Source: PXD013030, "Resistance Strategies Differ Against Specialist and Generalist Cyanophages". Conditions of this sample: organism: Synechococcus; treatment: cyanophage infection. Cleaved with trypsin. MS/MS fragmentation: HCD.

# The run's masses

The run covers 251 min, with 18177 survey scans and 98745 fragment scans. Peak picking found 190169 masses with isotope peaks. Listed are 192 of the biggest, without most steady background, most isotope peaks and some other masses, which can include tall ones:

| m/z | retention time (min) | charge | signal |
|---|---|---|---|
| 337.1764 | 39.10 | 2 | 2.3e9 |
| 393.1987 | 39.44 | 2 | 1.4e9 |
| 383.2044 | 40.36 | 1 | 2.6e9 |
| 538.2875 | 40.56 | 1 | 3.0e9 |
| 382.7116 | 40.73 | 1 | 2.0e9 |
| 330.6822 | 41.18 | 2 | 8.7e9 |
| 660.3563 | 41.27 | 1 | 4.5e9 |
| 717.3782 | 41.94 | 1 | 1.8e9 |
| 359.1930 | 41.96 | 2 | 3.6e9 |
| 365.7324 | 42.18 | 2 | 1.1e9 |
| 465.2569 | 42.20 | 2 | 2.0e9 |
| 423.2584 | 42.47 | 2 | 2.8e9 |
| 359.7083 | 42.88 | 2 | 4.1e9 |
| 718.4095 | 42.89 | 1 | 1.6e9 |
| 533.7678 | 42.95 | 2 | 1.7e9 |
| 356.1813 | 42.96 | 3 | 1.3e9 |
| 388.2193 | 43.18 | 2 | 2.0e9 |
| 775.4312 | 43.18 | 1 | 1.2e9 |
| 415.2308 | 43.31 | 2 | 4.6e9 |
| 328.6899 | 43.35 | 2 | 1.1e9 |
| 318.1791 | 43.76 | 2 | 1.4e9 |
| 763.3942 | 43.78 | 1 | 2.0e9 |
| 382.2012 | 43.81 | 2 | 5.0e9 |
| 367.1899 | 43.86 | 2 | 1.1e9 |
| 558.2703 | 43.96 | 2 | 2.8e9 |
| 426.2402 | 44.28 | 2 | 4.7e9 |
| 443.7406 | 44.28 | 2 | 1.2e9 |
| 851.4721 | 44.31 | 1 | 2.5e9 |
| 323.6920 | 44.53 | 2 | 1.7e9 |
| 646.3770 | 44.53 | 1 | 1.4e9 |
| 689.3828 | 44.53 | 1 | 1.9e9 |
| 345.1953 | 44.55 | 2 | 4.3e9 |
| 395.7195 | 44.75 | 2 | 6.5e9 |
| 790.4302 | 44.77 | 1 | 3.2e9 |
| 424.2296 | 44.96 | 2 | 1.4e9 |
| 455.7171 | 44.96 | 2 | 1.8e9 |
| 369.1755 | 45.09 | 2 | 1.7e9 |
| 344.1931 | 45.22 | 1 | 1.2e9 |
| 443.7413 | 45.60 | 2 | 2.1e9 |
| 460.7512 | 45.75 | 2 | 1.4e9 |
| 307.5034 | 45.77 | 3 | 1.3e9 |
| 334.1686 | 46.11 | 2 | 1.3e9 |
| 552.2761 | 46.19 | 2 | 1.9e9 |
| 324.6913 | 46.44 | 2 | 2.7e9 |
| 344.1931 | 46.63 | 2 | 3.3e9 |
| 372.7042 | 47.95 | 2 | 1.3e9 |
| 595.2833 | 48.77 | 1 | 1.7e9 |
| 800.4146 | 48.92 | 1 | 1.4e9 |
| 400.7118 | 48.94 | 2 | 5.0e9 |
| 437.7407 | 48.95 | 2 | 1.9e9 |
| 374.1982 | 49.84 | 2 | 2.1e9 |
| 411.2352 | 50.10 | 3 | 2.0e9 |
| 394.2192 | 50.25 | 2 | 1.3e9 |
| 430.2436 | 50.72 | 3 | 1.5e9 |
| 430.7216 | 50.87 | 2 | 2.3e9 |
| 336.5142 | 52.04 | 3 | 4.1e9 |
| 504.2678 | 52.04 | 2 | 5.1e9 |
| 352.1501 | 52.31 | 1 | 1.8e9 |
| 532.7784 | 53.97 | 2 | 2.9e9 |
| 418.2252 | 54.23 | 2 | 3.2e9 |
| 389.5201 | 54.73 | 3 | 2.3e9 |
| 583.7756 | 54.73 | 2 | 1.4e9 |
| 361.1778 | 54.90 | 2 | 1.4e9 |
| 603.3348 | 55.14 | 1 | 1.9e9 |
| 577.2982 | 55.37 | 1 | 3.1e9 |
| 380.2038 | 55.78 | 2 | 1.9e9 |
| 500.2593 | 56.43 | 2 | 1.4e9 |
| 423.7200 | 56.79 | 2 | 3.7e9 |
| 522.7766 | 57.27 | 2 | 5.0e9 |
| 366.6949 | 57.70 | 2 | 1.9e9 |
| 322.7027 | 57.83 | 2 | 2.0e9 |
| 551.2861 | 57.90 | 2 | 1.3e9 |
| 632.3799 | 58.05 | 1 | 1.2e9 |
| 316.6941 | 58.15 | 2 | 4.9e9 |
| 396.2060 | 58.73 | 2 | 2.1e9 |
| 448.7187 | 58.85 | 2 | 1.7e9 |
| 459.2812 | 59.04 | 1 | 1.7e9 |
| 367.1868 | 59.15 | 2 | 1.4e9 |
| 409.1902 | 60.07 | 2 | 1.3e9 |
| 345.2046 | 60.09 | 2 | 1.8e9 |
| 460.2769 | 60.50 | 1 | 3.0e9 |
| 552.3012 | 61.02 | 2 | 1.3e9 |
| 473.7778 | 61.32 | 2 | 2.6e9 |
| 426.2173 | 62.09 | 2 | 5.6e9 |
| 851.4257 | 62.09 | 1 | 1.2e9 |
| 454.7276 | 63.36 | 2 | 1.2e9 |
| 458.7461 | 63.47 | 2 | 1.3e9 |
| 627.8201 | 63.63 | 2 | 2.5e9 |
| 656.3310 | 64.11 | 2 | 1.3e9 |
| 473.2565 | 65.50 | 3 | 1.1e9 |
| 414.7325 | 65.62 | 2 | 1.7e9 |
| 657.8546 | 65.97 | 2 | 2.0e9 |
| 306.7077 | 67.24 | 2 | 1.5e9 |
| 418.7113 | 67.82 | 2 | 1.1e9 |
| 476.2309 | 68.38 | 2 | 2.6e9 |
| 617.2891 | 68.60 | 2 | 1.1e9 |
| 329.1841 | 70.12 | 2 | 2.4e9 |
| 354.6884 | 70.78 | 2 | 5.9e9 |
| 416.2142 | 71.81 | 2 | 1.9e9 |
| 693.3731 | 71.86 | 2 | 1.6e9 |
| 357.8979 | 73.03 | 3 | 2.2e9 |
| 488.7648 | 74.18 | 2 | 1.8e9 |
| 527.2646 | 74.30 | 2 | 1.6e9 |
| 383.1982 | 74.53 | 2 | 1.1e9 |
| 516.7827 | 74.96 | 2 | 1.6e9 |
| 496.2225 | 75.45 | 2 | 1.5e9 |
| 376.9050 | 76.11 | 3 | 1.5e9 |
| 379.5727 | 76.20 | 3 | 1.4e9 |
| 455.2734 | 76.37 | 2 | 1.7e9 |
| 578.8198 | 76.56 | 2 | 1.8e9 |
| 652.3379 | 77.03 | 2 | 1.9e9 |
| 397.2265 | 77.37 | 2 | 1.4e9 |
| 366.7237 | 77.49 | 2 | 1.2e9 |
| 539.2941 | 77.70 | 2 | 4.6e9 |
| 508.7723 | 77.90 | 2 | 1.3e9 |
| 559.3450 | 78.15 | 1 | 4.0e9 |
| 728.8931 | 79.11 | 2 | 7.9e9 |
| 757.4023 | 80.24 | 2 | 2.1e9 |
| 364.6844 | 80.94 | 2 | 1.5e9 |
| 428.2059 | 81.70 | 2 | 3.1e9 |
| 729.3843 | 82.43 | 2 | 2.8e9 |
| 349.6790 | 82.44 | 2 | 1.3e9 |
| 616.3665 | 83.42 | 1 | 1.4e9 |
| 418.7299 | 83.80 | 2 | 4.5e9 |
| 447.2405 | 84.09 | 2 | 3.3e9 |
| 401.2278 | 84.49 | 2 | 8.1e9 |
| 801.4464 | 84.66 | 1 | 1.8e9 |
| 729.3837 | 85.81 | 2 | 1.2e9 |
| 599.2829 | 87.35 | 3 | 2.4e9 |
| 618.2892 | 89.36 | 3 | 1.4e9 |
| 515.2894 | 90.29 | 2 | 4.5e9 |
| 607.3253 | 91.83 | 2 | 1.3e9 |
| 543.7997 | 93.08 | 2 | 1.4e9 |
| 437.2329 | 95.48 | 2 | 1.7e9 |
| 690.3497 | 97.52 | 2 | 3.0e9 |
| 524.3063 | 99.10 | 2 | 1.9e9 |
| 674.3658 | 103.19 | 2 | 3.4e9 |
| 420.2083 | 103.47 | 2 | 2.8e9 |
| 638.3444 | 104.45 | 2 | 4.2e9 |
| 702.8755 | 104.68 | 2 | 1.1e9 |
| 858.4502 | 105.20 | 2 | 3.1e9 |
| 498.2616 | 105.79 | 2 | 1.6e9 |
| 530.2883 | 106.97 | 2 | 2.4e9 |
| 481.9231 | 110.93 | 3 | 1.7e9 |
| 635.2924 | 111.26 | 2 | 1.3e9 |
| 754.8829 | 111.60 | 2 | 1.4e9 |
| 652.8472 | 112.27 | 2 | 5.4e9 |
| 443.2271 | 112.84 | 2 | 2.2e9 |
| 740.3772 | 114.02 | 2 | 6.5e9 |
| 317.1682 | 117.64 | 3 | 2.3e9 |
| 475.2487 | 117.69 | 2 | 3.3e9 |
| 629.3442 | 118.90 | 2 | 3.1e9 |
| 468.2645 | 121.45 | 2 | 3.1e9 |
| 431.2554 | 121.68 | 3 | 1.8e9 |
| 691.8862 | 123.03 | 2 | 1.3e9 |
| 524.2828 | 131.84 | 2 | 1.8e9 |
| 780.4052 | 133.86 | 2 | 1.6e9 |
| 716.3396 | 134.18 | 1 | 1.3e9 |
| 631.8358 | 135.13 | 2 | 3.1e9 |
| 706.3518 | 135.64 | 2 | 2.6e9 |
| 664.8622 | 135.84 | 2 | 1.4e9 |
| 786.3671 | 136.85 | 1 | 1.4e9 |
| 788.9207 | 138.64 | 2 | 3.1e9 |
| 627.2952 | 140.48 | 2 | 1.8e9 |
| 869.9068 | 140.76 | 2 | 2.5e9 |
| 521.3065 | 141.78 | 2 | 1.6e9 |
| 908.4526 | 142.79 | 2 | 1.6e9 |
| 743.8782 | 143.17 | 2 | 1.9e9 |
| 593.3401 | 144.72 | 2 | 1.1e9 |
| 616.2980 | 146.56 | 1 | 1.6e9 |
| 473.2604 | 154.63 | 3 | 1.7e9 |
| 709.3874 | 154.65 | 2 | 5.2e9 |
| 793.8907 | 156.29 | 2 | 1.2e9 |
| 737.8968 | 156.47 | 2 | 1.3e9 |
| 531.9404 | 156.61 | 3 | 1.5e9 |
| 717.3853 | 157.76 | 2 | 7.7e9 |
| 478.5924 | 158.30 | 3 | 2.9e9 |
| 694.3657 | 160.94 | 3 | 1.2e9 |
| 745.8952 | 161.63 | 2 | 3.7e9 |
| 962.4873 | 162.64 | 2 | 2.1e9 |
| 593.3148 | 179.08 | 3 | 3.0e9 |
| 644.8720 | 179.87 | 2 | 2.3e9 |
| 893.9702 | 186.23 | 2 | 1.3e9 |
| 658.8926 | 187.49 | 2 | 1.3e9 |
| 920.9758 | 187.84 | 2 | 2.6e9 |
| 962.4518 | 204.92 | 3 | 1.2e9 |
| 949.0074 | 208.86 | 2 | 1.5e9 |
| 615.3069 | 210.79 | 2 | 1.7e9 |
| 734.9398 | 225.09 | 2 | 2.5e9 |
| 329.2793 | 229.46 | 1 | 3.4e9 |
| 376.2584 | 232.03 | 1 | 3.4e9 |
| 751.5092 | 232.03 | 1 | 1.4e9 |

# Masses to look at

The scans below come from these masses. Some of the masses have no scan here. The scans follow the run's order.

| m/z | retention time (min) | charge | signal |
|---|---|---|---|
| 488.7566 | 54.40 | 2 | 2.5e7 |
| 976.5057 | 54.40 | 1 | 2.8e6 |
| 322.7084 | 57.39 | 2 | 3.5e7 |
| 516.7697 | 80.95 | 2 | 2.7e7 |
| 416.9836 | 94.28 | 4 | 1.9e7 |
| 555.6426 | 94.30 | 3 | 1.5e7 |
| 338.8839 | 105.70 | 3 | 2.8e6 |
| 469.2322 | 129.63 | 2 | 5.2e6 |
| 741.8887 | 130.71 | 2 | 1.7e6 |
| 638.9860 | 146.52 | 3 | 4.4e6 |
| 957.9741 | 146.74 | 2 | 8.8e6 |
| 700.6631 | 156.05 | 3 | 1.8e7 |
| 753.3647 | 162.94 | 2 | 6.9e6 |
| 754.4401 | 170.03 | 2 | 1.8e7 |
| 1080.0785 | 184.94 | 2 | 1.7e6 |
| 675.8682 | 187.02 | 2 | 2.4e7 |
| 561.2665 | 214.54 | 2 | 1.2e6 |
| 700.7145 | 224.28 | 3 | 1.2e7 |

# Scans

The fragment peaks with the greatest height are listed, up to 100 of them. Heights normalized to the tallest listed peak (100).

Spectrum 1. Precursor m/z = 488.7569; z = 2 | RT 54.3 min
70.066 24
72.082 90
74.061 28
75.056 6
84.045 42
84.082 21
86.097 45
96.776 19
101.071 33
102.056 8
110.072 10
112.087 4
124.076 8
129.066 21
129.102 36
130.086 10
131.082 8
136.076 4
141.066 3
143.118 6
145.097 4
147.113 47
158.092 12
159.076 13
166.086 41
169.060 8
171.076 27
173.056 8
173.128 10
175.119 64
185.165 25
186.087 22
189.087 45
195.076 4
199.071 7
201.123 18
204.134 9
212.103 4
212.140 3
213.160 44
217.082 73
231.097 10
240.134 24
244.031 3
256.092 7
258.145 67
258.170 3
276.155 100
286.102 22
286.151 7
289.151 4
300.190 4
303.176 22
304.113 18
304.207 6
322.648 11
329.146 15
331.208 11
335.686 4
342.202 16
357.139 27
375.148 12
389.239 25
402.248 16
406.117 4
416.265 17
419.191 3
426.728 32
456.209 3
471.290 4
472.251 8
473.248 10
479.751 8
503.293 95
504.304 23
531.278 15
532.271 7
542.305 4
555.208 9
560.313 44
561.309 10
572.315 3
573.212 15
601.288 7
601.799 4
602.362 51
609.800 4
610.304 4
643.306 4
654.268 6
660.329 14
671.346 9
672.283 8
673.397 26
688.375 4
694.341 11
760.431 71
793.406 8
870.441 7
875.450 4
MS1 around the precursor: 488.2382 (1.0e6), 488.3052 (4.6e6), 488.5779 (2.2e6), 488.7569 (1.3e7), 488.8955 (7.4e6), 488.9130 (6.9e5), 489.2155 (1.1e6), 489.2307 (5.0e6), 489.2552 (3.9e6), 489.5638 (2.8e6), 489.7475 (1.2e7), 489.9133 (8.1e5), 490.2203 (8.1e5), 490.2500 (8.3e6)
Labelled peaks: 175.119 = y1; 331.208 = y3; 402.248 = y4; 503.293 = y5; 602.362 = y6; 673.397 = y7; 760.431 = y8; 875.450 = y9; 217.082 = b2; 304.113 = b3; 375.148 = b4; 158.092 = y1-NH3; 199.071 = b2-H2O; 286.102 = b3-H2O; 357.139 = b4-H2O; 456.209 = b5-H2O; 74.061 = a1; 189.087 = a2; 479.751 = parent-H2O²⁺; 240.134 = int SAV-H2O; 258.145 = int SAV; 72.082 = imm(V); 112.087 = imm(R-NH3)
Leading candidate: TDSAVTAGVR, confident, 99%

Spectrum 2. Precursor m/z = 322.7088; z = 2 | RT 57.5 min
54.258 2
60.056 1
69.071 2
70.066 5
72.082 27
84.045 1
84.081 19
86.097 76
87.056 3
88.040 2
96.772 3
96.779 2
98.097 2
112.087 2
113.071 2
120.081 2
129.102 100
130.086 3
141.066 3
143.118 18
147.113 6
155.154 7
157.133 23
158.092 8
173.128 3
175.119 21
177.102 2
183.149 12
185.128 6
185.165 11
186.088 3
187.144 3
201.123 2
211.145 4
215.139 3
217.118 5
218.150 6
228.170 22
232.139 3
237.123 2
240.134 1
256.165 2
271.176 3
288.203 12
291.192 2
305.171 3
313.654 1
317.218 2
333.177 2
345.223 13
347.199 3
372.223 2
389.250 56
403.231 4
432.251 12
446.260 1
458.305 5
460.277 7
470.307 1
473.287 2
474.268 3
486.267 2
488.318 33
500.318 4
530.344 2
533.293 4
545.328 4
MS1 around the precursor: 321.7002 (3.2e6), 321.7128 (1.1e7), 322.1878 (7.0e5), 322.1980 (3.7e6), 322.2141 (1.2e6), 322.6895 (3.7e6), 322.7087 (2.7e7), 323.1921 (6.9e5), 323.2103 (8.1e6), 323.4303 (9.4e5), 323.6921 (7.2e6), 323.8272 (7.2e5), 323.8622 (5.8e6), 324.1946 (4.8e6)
Labelled peaks: none
Leading candidate: unidentified

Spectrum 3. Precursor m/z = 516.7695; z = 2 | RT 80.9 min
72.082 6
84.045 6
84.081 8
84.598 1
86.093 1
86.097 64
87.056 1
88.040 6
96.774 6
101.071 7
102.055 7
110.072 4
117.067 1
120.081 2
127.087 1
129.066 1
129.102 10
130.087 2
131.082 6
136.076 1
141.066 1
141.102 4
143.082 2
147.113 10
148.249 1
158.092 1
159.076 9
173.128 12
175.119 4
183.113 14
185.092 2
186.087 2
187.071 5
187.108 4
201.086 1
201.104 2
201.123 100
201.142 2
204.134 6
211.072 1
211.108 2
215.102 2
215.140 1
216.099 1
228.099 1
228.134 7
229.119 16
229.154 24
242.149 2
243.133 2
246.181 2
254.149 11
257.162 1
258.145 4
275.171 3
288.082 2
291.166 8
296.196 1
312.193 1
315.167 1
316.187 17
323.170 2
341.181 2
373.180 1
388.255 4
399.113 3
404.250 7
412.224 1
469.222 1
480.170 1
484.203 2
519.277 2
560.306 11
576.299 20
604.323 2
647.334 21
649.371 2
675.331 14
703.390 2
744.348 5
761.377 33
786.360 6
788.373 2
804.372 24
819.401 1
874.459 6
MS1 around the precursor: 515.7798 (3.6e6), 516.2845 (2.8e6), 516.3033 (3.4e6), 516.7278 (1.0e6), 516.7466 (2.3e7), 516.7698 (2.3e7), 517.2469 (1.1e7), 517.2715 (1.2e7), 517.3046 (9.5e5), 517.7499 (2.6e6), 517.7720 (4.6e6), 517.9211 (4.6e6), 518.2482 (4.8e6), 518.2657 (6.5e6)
Labelled peaks: 147.113 = y1; 204.134 = y2; 291.166 = y3; 404.250 = y4; 519.277 = y5; 576.299 = y6; 647.334 = y7; 761.377 = y8; 874.459 = y9; 159.076 = b2; 129.102 = y1-H2O; 130.087 = y1-NH3; 187.108 = y2-NH3; 315.167 = y7-H2O²⁺; 744.348 = y8-NH3; 141.066 = b2-H2O; 254.149 = b3-H2O; 131.082 = a2; 258.145 = int LSG; 84.081 = imm(K-NH3); 86.097 = imm(L/I); 87.056 = imm(N); 88.040 = imm(D)
Leading candidate: ASLNAGDLSGK, confident, 99%

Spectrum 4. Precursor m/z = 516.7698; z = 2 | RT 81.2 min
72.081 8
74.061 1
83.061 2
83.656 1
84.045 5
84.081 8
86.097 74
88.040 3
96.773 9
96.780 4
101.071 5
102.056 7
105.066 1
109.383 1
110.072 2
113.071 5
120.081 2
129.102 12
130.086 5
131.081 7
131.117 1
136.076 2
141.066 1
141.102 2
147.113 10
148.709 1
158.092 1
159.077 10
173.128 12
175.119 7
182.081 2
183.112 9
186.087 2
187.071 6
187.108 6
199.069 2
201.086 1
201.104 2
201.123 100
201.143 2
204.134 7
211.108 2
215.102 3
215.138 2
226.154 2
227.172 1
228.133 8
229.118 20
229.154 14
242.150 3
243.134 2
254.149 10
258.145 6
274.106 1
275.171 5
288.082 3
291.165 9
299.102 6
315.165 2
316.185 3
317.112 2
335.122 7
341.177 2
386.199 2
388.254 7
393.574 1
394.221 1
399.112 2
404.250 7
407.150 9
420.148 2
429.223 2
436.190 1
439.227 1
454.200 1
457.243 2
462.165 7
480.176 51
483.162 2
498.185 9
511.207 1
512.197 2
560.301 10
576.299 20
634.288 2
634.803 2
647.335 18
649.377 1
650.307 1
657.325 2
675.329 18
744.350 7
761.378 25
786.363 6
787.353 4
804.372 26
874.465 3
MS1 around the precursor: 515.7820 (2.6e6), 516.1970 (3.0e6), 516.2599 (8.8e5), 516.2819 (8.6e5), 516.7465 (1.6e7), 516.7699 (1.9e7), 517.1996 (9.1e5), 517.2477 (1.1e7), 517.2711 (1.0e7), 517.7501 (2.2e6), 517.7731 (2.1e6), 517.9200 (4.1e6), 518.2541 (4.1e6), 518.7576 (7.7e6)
The same precursor as scan 3 and at about the same time. Recurring here: scan 3's y1, y2, y3, y4, y6, y7, y8 and y9.
Labelled peaks: 147.113 = y1; 204.134 = y2; 291.165 = y3; 404.250 = y4; 576.299 = y6; 647.335 = y7; 761.378 = y8; 874.465 = y9; 159.077 = b2; 386.199 = b4; 457.243 = b5; 129.102 = y1-H2O; 130.086 = y1-NH3; 187.108 = y2-NH3; 315.165 = y7-H2O²⁺; 744.350 = y8-NH3; 429.223 = y9-NH3²⁺; 141.066 = b2-H2O; 254.149 = b3-H2O; 439.227 = b5-H2O; 131.081 = a2; 258.145 = int LSG; 84.081 = imm(K-NH3); 86.097 = imm(L/I); 88.040 = imm(D)
Leading candidate: ASLNAGDLSGK, confident, 99%

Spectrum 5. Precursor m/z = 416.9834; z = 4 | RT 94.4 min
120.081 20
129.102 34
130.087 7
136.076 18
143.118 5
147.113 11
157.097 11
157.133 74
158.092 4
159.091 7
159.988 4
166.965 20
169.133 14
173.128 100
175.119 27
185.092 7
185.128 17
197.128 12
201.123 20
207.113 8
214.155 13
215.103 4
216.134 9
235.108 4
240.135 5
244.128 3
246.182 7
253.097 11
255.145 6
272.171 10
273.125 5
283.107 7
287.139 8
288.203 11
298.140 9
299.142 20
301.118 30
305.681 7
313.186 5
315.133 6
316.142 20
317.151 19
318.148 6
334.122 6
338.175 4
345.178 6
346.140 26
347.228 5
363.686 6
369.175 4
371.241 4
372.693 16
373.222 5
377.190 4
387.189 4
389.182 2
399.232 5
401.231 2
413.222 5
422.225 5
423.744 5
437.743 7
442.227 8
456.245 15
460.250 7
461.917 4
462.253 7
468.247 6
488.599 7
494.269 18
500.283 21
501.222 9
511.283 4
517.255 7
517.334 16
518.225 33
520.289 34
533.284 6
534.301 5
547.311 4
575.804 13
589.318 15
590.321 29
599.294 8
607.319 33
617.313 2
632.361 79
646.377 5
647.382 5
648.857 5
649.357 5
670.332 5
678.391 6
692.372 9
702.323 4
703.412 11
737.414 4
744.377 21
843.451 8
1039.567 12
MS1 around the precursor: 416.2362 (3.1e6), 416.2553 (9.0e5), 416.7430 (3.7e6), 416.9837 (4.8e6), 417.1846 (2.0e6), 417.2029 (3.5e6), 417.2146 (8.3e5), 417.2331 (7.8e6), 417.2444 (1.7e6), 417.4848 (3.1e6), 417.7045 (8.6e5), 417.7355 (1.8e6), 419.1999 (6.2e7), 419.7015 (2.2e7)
Labelled peaks: 175.119 = y1; 272.171 = y2; 373.222 = y3; 520.289 = y4; 607.319 = y5; 744.377 = y6; 372.693 = y6²⁺; 843.451 = y7; 422.225 = y7²⁺; 1039.567 = y9; 648.857 = y11²⁺; 692.372 = y12²⁺; 461.917 = y12³⁺; 494.269 = y13³⁺; 185.128 = b2; 158.092 = y1-NH3; 255.145 = y2-NH3; 363.686 = y6-H2O²⁺; 413.222 = y7-H2O²⁺; 511.283 = y9-H2O²⁺; 575.804 = y10-H2O²⁺; 157.133 = a2; 313.186 = int PSK; 345.178 = int SKE; 442.227 = int PSKE; 120.081 = imm(F); 462.253 = y12³⁺ M+1; 649.357 = y11²⁺ M+1
Leading candidate: ALPSKEPVVHSFTPR, confident, 99%

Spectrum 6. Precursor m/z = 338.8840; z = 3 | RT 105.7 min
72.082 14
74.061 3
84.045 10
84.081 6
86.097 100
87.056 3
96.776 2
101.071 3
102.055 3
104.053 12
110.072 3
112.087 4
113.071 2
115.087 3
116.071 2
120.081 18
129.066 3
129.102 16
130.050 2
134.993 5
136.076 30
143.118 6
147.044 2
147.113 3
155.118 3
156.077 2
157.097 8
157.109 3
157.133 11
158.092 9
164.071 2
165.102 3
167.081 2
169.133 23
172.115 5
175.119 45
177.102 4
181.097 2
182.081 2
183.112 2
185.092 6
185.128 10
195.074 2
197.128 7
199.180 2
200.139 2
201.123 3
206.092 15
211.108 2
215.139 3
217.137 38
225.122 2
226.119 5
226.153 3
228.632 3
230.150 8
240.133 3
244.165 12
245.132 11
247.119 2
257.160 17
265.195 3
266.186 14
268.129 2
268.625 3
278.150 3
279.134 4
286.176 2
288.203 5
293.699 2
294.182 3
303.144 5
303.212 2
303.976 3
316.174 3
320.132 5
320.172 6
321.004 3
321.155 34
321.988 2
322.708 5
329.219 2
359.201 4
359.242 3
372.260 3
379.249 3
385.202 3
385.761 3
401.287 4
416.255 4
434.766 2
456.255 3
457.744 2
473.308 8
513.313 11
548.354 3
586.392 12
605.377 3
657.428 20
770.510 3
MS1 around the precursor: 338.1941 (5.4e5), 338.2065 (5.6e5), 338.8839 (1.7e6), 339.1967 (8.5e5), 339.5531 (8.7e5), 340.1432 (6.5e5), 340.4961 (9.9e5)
Labelled peaks: 147.113 = y1; 74.061 = y1²⁺; 244.165 = y2; 372.260 = y3; 473.308 = y4; 586.392 = y5; 293.699 = y5²⁺; 657.428 = y6; 329.219 = y6²⁺; 770.510 = y7; 385.761 = y7²⁺; 245.132 = b2; 434.766 = b8²⁺; 129.102 = y1-H2O; 226.153 = y2-H2O; 217.137 = a2; 286.176 = int ALT; 84.081 = imm(K-NH3); 86.097 = imm(L/I); 104.053 = imm(M)
Leading candidate: LMLALTKPK, confident, 99%

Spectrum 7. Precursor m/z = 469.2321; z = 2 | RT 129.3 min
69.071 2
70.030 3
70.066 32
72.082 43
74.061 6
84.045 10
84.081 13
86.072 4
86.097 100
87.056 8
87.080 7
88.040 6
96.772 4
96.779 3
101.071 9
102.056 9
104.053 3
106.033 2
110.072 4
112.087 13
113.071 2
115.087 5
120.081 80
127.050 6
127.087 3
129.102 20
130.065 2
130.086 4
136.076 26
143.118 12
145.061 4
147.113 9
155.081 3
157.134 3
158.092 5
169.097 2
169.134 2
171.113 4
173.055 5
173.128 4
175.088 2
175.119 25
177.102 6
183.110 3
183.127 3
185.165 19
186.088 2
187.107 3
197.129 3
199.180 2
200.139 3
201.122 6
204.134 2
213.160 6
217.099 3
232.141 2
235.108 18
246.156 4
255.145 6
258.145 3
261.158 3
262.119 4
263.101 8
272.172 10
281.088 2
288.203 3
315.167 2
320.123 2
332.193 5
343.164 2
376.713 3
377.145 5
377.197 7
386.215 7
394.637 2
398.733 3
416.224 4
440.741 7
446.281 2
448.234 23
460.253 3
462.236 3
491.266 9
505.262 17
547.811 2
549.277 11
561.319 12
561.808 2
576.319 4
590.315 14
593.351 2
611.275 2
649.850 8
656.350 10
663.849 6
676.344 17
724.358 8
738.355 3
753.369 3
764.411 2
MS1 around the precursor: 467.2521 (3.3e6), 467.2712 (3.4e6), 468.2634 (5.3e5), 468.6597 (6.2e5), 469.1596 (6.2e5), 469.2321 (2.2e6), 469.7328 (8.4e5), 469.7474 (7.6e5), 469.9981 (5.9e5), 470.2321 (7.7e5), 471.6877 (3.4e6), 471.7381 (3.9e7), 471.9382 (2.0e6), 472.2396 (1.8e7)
Labelled peaks: 175.119 = y1; 246.156 = y2; 377.197 = y3; 448.234 = y4; 561.319 = y5; 676.344 = y6; 262.119 = b3; 377.145 = b4; 158.092 = y1-NH3; 87.056 = a2; 320.123 = int GFD; 86.097 = imm(L/I); 88.040 = imm(D); 104.053 = imm(M); 112.087 = imm(R-NH3); 120.081 = imm(F)
Leading candidate: GGFDLAMAR, confident, 99%

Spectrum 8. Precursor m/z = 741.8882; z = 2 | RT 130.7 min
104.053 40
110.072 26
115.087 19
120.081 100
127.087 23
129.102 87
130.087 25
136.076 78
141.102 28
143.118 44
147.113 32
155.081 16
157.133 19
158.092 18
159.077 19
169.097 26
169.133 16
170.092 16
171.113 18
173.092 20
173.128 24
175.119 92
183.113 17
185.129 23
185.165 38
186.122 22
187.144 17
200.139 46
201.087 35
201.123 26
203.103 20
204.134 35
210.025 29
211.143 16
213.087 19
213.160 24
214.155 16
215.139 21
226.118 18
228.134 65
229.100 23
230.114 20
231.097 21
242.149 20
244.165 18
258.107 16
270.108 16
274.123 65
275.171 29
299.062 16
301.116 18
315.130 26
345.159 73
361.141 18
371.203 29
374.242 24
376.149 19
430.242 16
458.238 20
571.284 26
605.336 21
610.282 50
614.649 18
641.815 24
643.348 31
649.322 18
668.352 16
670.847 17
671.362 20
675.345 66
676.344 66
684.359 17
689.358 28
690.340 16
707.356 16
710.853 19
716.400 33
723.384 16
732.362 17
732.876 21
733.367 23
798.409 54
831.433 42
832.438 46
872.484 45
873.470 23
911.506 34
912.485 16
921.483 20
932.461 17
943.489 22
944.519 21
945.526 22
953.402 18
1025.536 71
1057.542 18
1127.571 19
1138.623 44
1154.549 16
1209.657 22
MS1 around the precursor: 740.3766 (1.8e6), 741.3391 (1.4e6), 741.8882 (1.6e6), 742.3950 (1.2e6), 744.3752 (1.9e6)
Labelled peaks: 147.113 = y1; 371.203 = y3; 571.284 = y5; 684.359 = y6; 798.409 = y7; 911.506 = y8; 1025.536 = y9; 1138.623 = y10; 1209.657 = y11; 605.336 = y11²⁺; 670.847 = y12²⁺; 274.123 = b3; 345.159 = b4; 458.238 = b5; 912.485 = b9; 129.102 = y1-H2O; 130.087 = y1-NH3; 668.352 = b7-NH3; 115.087 = a2; 732.876 = parent-H2O²⁺; 733.367 = parent-NH3²⁺; 104.053 = imm(M); 110.072 = imm(H)
Leading candidate: AAMALNLNIAEHSK, confident, 99%
Probable co-eluting peptide: ETYAALGVPTGSASR [z=2] - 175.119 = y1; 231.097 = b2; 649.322 = b6; 675.345 = y7; 831.433 = y9; 944.519 = y10

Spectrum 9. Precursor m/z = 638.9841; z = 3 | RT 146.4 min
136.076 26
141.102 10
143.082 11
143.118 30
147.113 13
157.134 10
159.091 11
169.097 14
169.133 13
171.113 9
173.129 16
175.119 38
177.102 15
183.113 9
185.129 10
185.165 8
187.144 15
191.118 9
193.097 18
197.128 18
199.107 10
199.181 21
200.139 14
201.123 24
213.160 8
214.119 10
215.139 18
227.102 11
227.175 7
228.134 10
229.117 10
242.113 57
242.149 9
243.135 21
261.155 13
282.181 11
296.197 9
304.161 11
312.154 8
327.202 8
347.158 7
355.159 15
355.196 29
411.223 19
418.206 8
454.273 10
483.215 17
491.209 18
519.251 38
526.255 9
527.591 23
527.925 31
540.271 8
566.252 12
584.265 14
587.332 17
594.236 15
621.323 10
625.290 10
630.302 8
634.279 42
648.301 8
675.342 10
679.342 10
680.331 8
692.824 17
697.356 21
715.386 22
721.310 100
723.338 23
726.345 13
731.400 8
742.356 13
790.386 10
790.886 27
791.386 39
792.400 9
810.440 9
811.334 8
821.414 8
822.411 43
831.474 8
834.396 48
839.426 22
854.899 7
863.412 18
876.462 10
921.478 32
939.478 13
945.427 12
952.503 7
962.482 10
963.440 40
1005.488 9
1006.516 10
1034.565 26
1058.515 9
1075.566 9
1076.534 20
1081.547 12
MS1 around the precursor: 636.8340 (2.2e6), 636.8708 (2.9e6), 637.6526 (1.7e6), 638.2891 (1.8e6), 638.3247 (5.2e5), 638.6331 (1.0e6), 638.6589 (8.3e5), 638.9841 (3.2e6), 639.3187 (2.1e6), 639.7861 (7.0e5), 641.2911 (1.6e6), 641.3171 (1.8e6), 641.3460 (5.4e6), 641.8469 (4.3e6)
Labelled peaks: 175.119 = y1; 304.161 = y2; 418.206 = y3; 519.251 = y4; 634.279 = y5; 721.310 = y6; 834.396 = y7; 963.440 = y8; 1076.534 = y9; 143.082 = b2; 625.290 = b6; 726.345 = b7; 839.426 = b8; 952.503 = b9; 1081.547 = b10; 945.427 = y8-H2O; 1058.515 = y9-H2O; 821.414 = b8-H2O; 355.159 = int PEQ; 584.265 = int PEQQT; 697.356 = int PEQQTL
Leading candidate: AAPEQQTLLELSDTNER, confident, 99%

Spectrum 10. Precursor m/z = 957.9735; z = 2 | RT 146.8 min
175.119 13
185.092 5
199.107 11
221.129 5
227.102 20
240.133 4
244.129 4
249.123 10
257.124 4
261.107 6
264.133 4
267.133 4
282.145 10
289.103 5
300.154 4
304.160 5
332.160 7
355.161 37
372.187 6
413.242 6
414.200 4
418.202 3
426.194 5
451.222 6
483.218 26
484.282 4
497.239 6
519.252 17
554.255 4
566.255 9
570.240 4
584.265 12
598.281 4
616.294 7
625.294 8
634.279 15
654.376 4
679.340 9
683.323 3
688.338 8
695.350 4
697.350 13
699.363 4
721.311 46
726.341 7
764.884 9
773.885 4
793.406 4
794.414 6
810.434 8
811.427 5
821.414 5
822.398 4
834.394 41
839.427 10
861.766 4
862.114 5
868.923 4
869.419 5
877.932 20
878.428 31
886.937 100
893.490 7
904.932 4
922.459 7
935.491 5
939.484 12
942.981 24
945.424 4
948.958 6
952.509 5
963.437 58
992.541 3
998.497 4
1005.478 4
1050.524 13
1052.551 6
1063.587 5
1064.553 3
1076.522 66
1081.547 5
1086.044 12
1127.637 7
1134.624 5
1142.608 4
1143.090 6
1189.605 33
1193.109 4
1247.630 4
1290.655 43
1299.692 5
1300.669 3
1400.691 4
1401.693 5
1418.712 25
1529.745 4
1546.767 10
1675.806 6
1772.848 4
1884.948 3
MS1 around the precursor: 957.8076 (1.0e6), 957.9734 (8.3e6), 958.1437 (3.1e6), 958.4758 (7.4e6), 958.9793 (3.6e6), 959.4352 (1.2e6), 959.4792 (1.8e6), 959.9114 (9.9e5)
Same neutral mass as scan 9, at another charge and at about the same time. Recurring here: that scan's y2, y3, y4, y5, y6, y7, y8 and y9.
Labelled peaks: 175.119 = y1; 304.160 = y2; 418.202 = y3; 519.252 = y4; 634.279 = y5; 721.311 = y6; 834.394 = y7; 963.437 = y8; 1076.522 = y9; 1189.605 = y10; 1290.655 = y11; 1418.712 = y12; 1546.767 = y13; 773.885 = y13²⁺; 1675.806 = y14; 1772.848 = y15; 886.937 = y15²⁺; 922.459 = y16²⁺; 240.133 = b3; 497.239 = b5; 625.294 = b6; 726.341 = b7; 839.427 = b8; 952.509 = b9; 1081.547 = b10; 945.424 = y8-H2O; 1400.691 = y12-H2O; 1401.693 = y12-NH3; 1529.745 = y13-NH3; 764.884 = y13-H2O²⁺; 877.932 = y15-H2O²⁺; 878.428 = y15-NH3²⁺; 821.414 = b8-H2O; 822.398 = b8-NH3; 935.491 = b9-NH3; 811.427 = a8; 948.958 = parent-H2O²⁺; 199.107 = int PE-CO; 227.102 = int PE; 257.124 = int QQ; 355.161 = int PEQ; 483.218 = int PEQQ; 584.265 = int PEQQT; 697.350 = int PEQQTL
Leading candidate: AAPEQQTLLELSDTNER, confident, 99%

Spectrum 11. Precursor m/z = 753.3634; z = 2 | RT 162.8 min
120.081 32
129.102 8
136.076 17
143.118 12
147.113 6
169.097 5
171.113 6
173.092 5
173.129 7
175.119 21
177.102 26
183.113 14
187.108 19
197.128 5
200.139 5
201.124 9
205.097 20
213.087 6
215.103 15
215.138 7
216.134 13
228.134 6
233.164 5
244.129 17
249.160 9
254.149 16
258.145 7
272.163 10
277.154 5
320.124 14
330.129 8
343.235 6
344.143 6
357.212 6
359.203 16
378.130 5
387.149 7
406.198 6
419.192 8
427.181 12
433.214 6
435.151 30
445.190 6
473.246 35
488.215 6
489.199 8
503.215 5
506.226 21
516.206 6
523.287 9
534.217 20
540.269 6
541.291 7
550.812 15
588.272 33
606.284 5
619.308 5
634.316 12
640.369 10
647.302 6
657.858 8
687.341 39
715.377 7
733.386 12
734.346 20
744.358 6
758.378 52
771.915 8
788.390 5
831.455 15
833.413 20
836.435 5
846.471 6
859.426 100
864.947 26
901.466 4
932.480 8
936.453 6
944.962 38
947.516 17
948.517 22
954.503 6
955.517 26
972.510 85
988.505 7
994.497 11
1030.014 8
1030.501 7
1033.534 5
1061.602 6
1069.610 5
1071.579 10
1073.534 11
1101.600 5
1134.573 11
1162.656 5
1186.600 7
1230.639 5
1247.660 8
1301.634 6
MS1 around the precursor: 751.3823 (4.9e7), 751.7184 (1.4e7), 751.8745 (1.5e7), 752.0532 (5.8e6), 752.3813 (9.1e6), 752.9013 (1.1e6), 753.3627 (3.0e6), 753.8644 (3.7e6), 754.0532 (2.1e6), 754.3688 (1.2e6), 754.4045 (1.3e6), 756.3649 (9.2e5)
Labelled peaks: 175.119 = y1; 359.203 = y3; 473.246 = y4; 588.272 = y5; 687.341 = y6; 758.378 = y7; 859.426 = y8; 972.510 = y9; 1071.579 = y10; 1186.600 = y11; 1301.634 = y12; 205.097 = b2; 320.124 = b3; 435.151 = b4; 534.217 = b5; 647.302 = b6; 954.503 = y9-H2O; 516.206 = b5-H2O; 177.102 = a2; 506.226 = a5; 619.308 = a6; 744.358 = parent-H2O²⁺; 143.118 = int AV-CO; 171.113 = int AV; 173.092 = int TA; 187.108 = int DV-CO; 197.128 = int LT-H2O; 215.103 = int DV; 215.138 = int LT; 254.149 = int TAV-H2O; 272.163 = int TAV; 330.129 = int DDV; 378.130 = int FDD; 120.081 = imm(F)
Leading candidate: GFDDVLTAVDNPSR, confident, 99%

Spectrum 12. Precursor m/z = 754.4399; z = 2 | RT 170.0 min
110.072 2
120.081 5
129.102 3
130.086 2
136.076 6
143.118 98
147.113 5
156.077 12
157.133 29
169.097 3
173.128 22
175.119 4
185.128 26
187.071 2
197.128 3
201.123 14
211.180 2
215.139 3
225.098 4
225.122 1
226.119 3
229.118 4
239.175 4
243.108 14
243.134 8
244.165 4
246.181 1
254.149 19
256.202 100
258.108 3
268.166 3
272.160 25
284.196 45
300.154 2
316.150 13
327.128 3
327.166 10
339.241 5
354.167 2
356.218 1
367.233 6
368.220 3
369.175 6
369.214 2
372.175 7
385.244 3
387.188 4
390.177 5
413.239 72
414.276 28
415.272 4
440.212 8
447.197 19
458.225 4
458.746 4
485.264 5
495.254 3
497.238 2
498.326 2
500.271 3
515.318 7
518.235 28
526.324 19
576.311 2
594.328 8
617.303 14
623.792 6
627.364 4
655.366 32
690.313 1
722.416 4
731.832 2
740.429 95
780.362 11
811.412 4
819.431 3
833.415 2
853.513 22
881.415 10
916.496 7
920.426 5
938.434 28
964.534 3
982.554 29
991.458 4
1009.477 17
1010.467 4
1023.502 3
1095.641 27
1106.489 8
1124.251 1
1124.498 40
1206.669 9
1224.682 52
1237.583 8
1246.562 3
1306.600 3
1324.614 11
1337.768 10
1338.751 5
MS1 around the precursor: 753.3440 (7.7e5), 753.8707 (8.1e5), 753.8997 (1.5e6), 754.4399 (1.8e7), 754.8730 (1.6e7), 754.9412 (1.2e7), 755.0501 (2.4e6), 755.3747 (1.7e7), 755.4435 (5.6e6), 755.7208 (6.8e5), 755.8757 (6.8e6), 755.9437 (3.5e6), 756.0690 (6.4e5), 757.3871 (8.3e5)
Labelled peaks: 147.113 = y1; 246.181 = y2; 515.318 = y5; 740.429 = y7; 853.513 = y8; 982.554 = y9; 1095.641 = y10; 1224.682 = y11; 1337.768 = y12; 284.196 = b2; 413.239 = b3; 526.324 = b4; 655.366 = b5; 129.102 = y1-H2O; 130.086 = y1-NH3; 722.416 = y7-H2O; 1206.669 = y11-H2O; 143.118 = a1; 256.202 = a2; 385.244 = a3; 498.326 = a4; 169.097 = int PA; 215.139 = int LE-CO; 225.122 = int LE-H2O; 226.119 = int PQ; 243.134 = int LE; 268.166 = int PAV; 327.166 = int PQT; 354.167 = int EIE-H2O; 356.218 = int LEI; 369.214 = int TPAV; 372.175 = int EIE; 495.254 = int PQTPA; 594.328 = int PQTPAV
Leading candidate: [Carbamidomethyl]-ILEIEIPQTPAVK, probable, 85%; or other, unlikely, 15%

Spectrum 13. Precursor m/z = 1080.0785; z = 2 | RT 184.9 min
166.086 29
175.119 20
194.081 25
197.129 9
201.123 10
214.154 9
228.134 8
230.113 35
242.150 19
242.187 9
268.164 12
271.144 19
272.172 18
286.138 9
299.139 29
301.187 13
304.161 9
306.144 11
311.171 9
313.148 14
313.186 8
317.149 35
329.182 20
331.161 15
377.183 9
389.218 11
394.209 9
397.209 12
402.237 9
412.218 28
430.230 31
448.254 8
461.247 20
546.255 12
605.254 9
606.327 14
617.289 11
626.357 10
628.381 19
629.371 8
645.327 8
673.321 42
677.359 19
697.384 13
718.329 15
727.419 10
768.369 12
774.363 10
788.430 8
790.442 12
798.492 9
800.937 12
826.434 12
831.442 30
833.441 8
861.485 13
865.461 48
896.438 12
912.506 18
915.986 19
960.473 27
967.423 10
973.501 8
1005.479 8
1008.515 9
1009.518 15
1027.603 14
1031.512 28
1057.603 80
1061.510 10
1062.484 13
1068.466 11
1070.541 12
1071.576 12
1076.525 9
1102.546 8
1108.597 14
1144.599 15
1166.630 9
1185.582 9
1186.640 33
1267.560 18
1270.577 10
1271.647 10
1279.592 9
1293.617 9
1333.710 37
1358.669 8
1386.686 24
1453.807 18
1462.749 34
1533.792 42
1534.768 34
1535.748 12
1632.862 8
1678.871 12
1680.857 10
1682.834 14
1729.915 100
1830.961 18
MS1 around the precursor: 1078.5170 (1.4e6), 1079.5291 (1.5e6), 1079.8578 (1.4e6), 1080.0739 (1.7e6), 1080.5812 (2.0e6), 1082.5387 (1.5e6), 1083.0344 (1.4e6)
Labelled peaks: 175.119 = y1; 448.254 = y4; 606.327 = y6; 677.359 = y7; 790.442 = y8; 861.485 = y9; 1057.603 = y11; 1186.640 = y12; 1333.710 = y13; 1462.749 = y14; 1533.792 = y15; 1632.862 = y16; 1729.915 = y17; 865.461 = y17²⁺; 1830.961 = y18; 915.986 = y18²⁺; 230.113 = b3; 329.182 = b4; 430.230 = b5; 626.357 = b7; 697.384 = b8; 826.434 = b9; 973.501 = b10; 1102.546 = b11; 311.171 = b4-H2O; 412.218 = b5-H2O; 301.187 = a4; 402.237 = a5; 197.129 = int PV; 201.123 = int VT; 228.134 = int GAV; 242.150 = int LAG; 268.164 = int PVA; 313.186 = int ALAG; 397.209 = int PVAE; 673.321 = int PVAEFE
Leading candidate: TGAVTPVAEFEPVALAGTSVSR, probable, 90%

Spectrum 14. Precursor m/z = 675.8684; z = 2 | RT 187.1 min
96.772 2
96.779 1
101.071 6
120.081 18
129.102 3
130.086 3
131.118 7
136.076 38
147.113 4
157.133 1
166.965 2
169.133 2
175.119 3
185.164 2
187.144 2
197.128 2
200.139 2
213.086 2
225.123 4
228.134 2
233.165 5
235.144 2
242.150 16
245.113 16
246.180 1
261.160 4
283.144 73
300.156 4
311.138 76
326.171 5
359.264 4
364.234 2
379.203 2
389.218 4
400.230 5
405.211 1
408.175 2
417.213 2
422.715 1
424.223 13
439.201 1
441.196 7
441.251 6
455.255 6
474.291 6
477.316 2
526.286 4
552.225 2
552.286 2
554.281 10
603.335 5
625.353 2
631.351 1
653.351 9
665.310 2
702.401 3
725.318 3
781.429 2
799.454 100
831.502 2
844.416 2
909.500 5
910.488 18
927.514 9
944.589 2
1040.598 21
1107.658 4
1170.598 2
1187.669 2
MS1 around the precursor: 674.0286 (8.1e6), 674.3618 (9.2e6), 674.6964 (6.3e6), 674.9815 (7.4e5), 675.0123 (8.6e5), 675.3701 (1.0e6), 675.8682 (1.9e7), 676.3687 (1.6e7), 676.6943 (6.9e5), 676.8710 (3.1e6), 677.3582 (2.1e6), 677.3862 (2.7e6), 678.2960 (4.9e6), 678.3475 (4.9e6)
Labelled peaks: 147.113 = y1; 246.180 = y2; 359.264 = y3; 474.291 = y4; 603.335 = y5; 702.401 = y6; 799.454 = y7; 400.230 = y7²⁺; 927.514 = y8; 1040.598 = y9; 1187.669 = y10; 311.138 = b2; 424.223 = b3; 552.286 = b4; 129.102 = y1-H2O; 130.086 = y1-NH3; 909.500 = y8-H2O; 910.488 = y8-NH3; 455.255 = y8-H2O²⁺; 283.144 = a2; 169.133 = int PV-CO; 197.128 = int PV; 233.165 = int FL-CO; 242.150 = int LQ; 261.160 = int FL; 326.171 = int PVE; 389.218 = int FLQ; 441.196 = int PVED; 554.281 = int PVEDL; 653.351 = int PVEDLV; 101.071 = imm(Q); 120.081 = imm(F); 136.076 = imm(Y)
Leading candidate: YFLQPVEDLVK, confident, 99%

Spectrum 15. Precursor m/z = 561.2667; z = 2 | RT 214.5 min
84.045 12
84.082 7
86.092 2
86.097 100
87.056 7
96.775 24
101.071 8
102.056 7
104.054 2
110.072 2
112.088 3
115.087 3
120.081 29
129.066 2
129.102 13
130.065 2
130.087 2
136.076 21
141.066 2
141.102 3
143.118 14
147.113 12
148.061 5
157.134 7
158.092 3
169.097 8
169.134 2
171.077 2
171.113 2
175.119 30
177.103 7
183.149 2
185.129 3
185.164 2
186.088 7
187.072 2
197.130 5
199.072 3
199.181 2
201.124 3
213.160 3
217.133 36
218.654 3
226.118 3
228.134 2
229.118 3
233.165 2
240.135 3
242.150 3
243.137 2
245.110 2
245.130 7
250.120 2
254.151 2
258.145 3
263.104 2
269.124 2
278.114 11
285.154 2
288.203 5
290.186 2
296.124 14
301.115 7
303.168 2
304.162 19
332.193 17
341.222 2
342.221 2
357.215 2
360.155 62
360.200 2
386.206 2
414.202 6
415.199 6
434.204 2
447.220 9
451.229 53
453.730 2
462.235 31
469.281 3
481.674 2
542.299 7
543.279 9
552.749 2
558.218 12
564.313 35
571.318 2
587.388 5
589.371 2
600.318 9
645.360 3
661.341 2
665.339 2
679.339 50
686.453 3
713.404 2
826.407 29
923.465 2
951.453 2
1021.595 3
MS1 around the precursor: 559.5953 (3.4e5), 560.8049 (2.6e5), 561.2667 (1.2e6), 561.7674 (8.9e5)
Labelled peaks: 175.119 = y1; 304.162 = y2; 451.229 = y3; 564.313 = y4; 679.339 = y5; 826.407 = y6; 923.465 = y7; 462.235 = y7²⁺; 199.072 = b2; 296.124 = b3; 558.218 = b5; 158.092 = y1-NH3; 434.204 = y3-NH3; 278.114 = b3-H2O; 84.045 = a1; 171.077 = a2; 552.749 = parent-NH3²⁺; 201.124 = int DL-CO; 217.133 = int PF-CO; 229.118 = int DL; 245.130 = int PF; 263.104 = int FD; 360.155 = int PFD; 86.097 = imm(L/I); 101.071 = imm(Q); 102.056 = imm(E); 112.088 = imm(R-NH3); 120.081 = imm(F)
Leading candidate: [Gln->pyro-Glu]-QSPFDLFER, confident, 99%

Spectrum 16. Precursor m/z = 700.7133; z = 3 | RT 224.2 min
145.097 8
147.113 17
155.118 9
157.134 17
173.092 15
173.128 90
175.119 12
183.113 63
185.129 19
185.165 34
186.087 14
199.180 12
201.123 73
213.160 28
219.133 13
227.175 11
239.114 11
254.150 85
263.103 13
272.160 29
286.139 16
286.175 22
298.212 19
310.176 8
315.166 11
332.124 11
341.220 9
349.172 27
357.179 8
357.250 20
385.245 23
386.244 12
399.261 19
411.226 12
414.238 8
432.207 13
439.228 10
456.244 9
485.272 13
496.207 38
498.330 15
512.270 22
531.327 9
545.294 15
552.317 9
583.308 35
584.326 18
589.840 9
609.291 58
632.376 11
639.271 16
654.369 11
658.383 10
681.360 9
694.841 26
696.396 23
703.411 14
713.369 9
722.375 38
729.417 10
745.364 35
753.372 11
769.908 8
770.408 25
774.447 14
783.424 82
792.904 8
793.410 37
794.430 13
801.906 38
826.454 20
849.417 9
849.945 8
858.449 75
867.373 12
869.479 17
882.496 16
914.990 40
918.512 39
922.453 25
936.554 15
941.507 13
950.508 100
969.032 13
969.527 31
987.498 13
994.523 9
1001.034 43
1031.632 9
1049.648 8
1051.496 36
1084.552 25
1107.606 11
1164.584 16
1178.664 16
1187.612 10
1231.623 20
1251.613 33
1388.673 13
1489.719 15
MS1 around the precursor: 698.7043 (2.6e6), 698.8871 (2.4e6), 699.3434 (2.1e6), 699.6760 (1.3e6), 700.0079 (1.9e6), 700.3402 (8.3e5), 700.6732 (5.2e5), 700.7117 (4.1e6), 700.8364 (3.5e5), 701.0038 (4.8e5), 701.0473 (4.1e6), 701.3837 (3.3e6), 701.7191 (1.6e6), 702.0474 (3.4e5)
Labelled peaks: 147.113 = y1; 349.172 = y3; 496.207 = y4; 609.291 = y5; 722.375 = y6; 793.410 = y7; 922.453 = y8; 1051.496 = y9; 1164.584 = y10; 1251.613 = y11; 1388.673 = y12; 694.841 = y12²⁺; 1489.719 = y13; 745.364 = y13²⁺; 801.906 = y14²⁺; 858.449 = y15²⁺; 914.990 = y16²⁺; 950.508 = y17²⁺; 1001.034 = y18²⁺; 201.123 = b2; 272.160 = b3; 385.245 = b4; 498.330 = b5; 936.554 = b9; 589.840 = b11²⁺; 654.369 = b12²⁺; 432.207 = y4-CH4SO; 545.294 = y5-CH4SO; 729.417 = y7-CH4SO; 987.498 = y9-CH4SO; 1187.612 = y11-CH4SO; 713.369 = y13-CH4SO²⁺; 769.908 = y14-CH4SO²⁺; 792.904 = y14-H2O²⁺; 826.454 = y15-CH4SO²⁺; 918.512 = y17-CH4SO²⁺; 941.507 = y17-H2O²⁺; 969.032 = y18-CH4SO²⁺; 183.113 = b2-H2O; 254.150 = b3-H2O; 1031.632 = b10-H2O; 173.128 = a2; 357.250 = a4; 145.097 = int TA-CO; 157.134 = int AL-CO; 173.092 = int TA; 185.129 = int AL; 199.180 = int LL-CO; 227.175 = int LL; 239.114 = int TH; 286.175 = int TAL; 298.212 = int ALL; 399.261 = int TALL; 439.228 = int ITHS
Leading candidate: VTALLITHSIEEALLM[Oxidation]SDK, confident, 99%

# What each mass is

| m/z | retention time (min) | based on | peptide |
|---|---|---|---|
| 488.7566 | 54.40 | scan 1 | TDSAVTAGVR |
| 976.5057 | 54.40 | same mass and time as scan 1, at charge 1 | TDSAVTAGVR |
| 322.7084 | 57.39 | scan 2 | unknown |
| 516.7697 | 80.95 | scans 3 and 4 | ASLNAGDLSGK |
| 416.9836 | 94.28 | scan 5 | ALPSKEPVVHSFTPR |
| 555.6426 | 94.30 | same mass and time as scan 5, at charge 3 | ALPSKEPVVHSFTPR |
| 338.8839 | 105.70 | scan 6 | LMLALTKPK |
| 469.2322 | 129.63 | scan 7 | GGFDLAMAR |
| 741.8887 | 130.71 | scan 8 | AAMALNLNIAEHSK |
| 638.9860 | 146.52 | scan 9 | AAPEQQTLLELSDTNER |
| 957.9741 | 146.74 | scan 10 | AAPEQQTLLELSDTNER |
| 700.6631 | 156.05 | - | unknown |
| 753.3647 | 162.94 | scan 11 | GFDDVLTAVDNPSR |
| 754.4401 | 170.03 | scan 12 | [Carbamidomethyl]-ILEIEIPQTPAVK |
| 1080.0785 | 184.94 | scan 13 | TGAVTPVAEFEPVALAGTSVSR |
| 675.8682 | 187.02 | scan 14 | YFLQPVEDLVK |
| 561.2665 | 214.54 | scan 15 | [Gln->pyro-Glu]-QSPFDLFER |
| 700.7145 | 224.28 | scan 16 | VTALLITHSIEEALLM[Oxidation]SDK |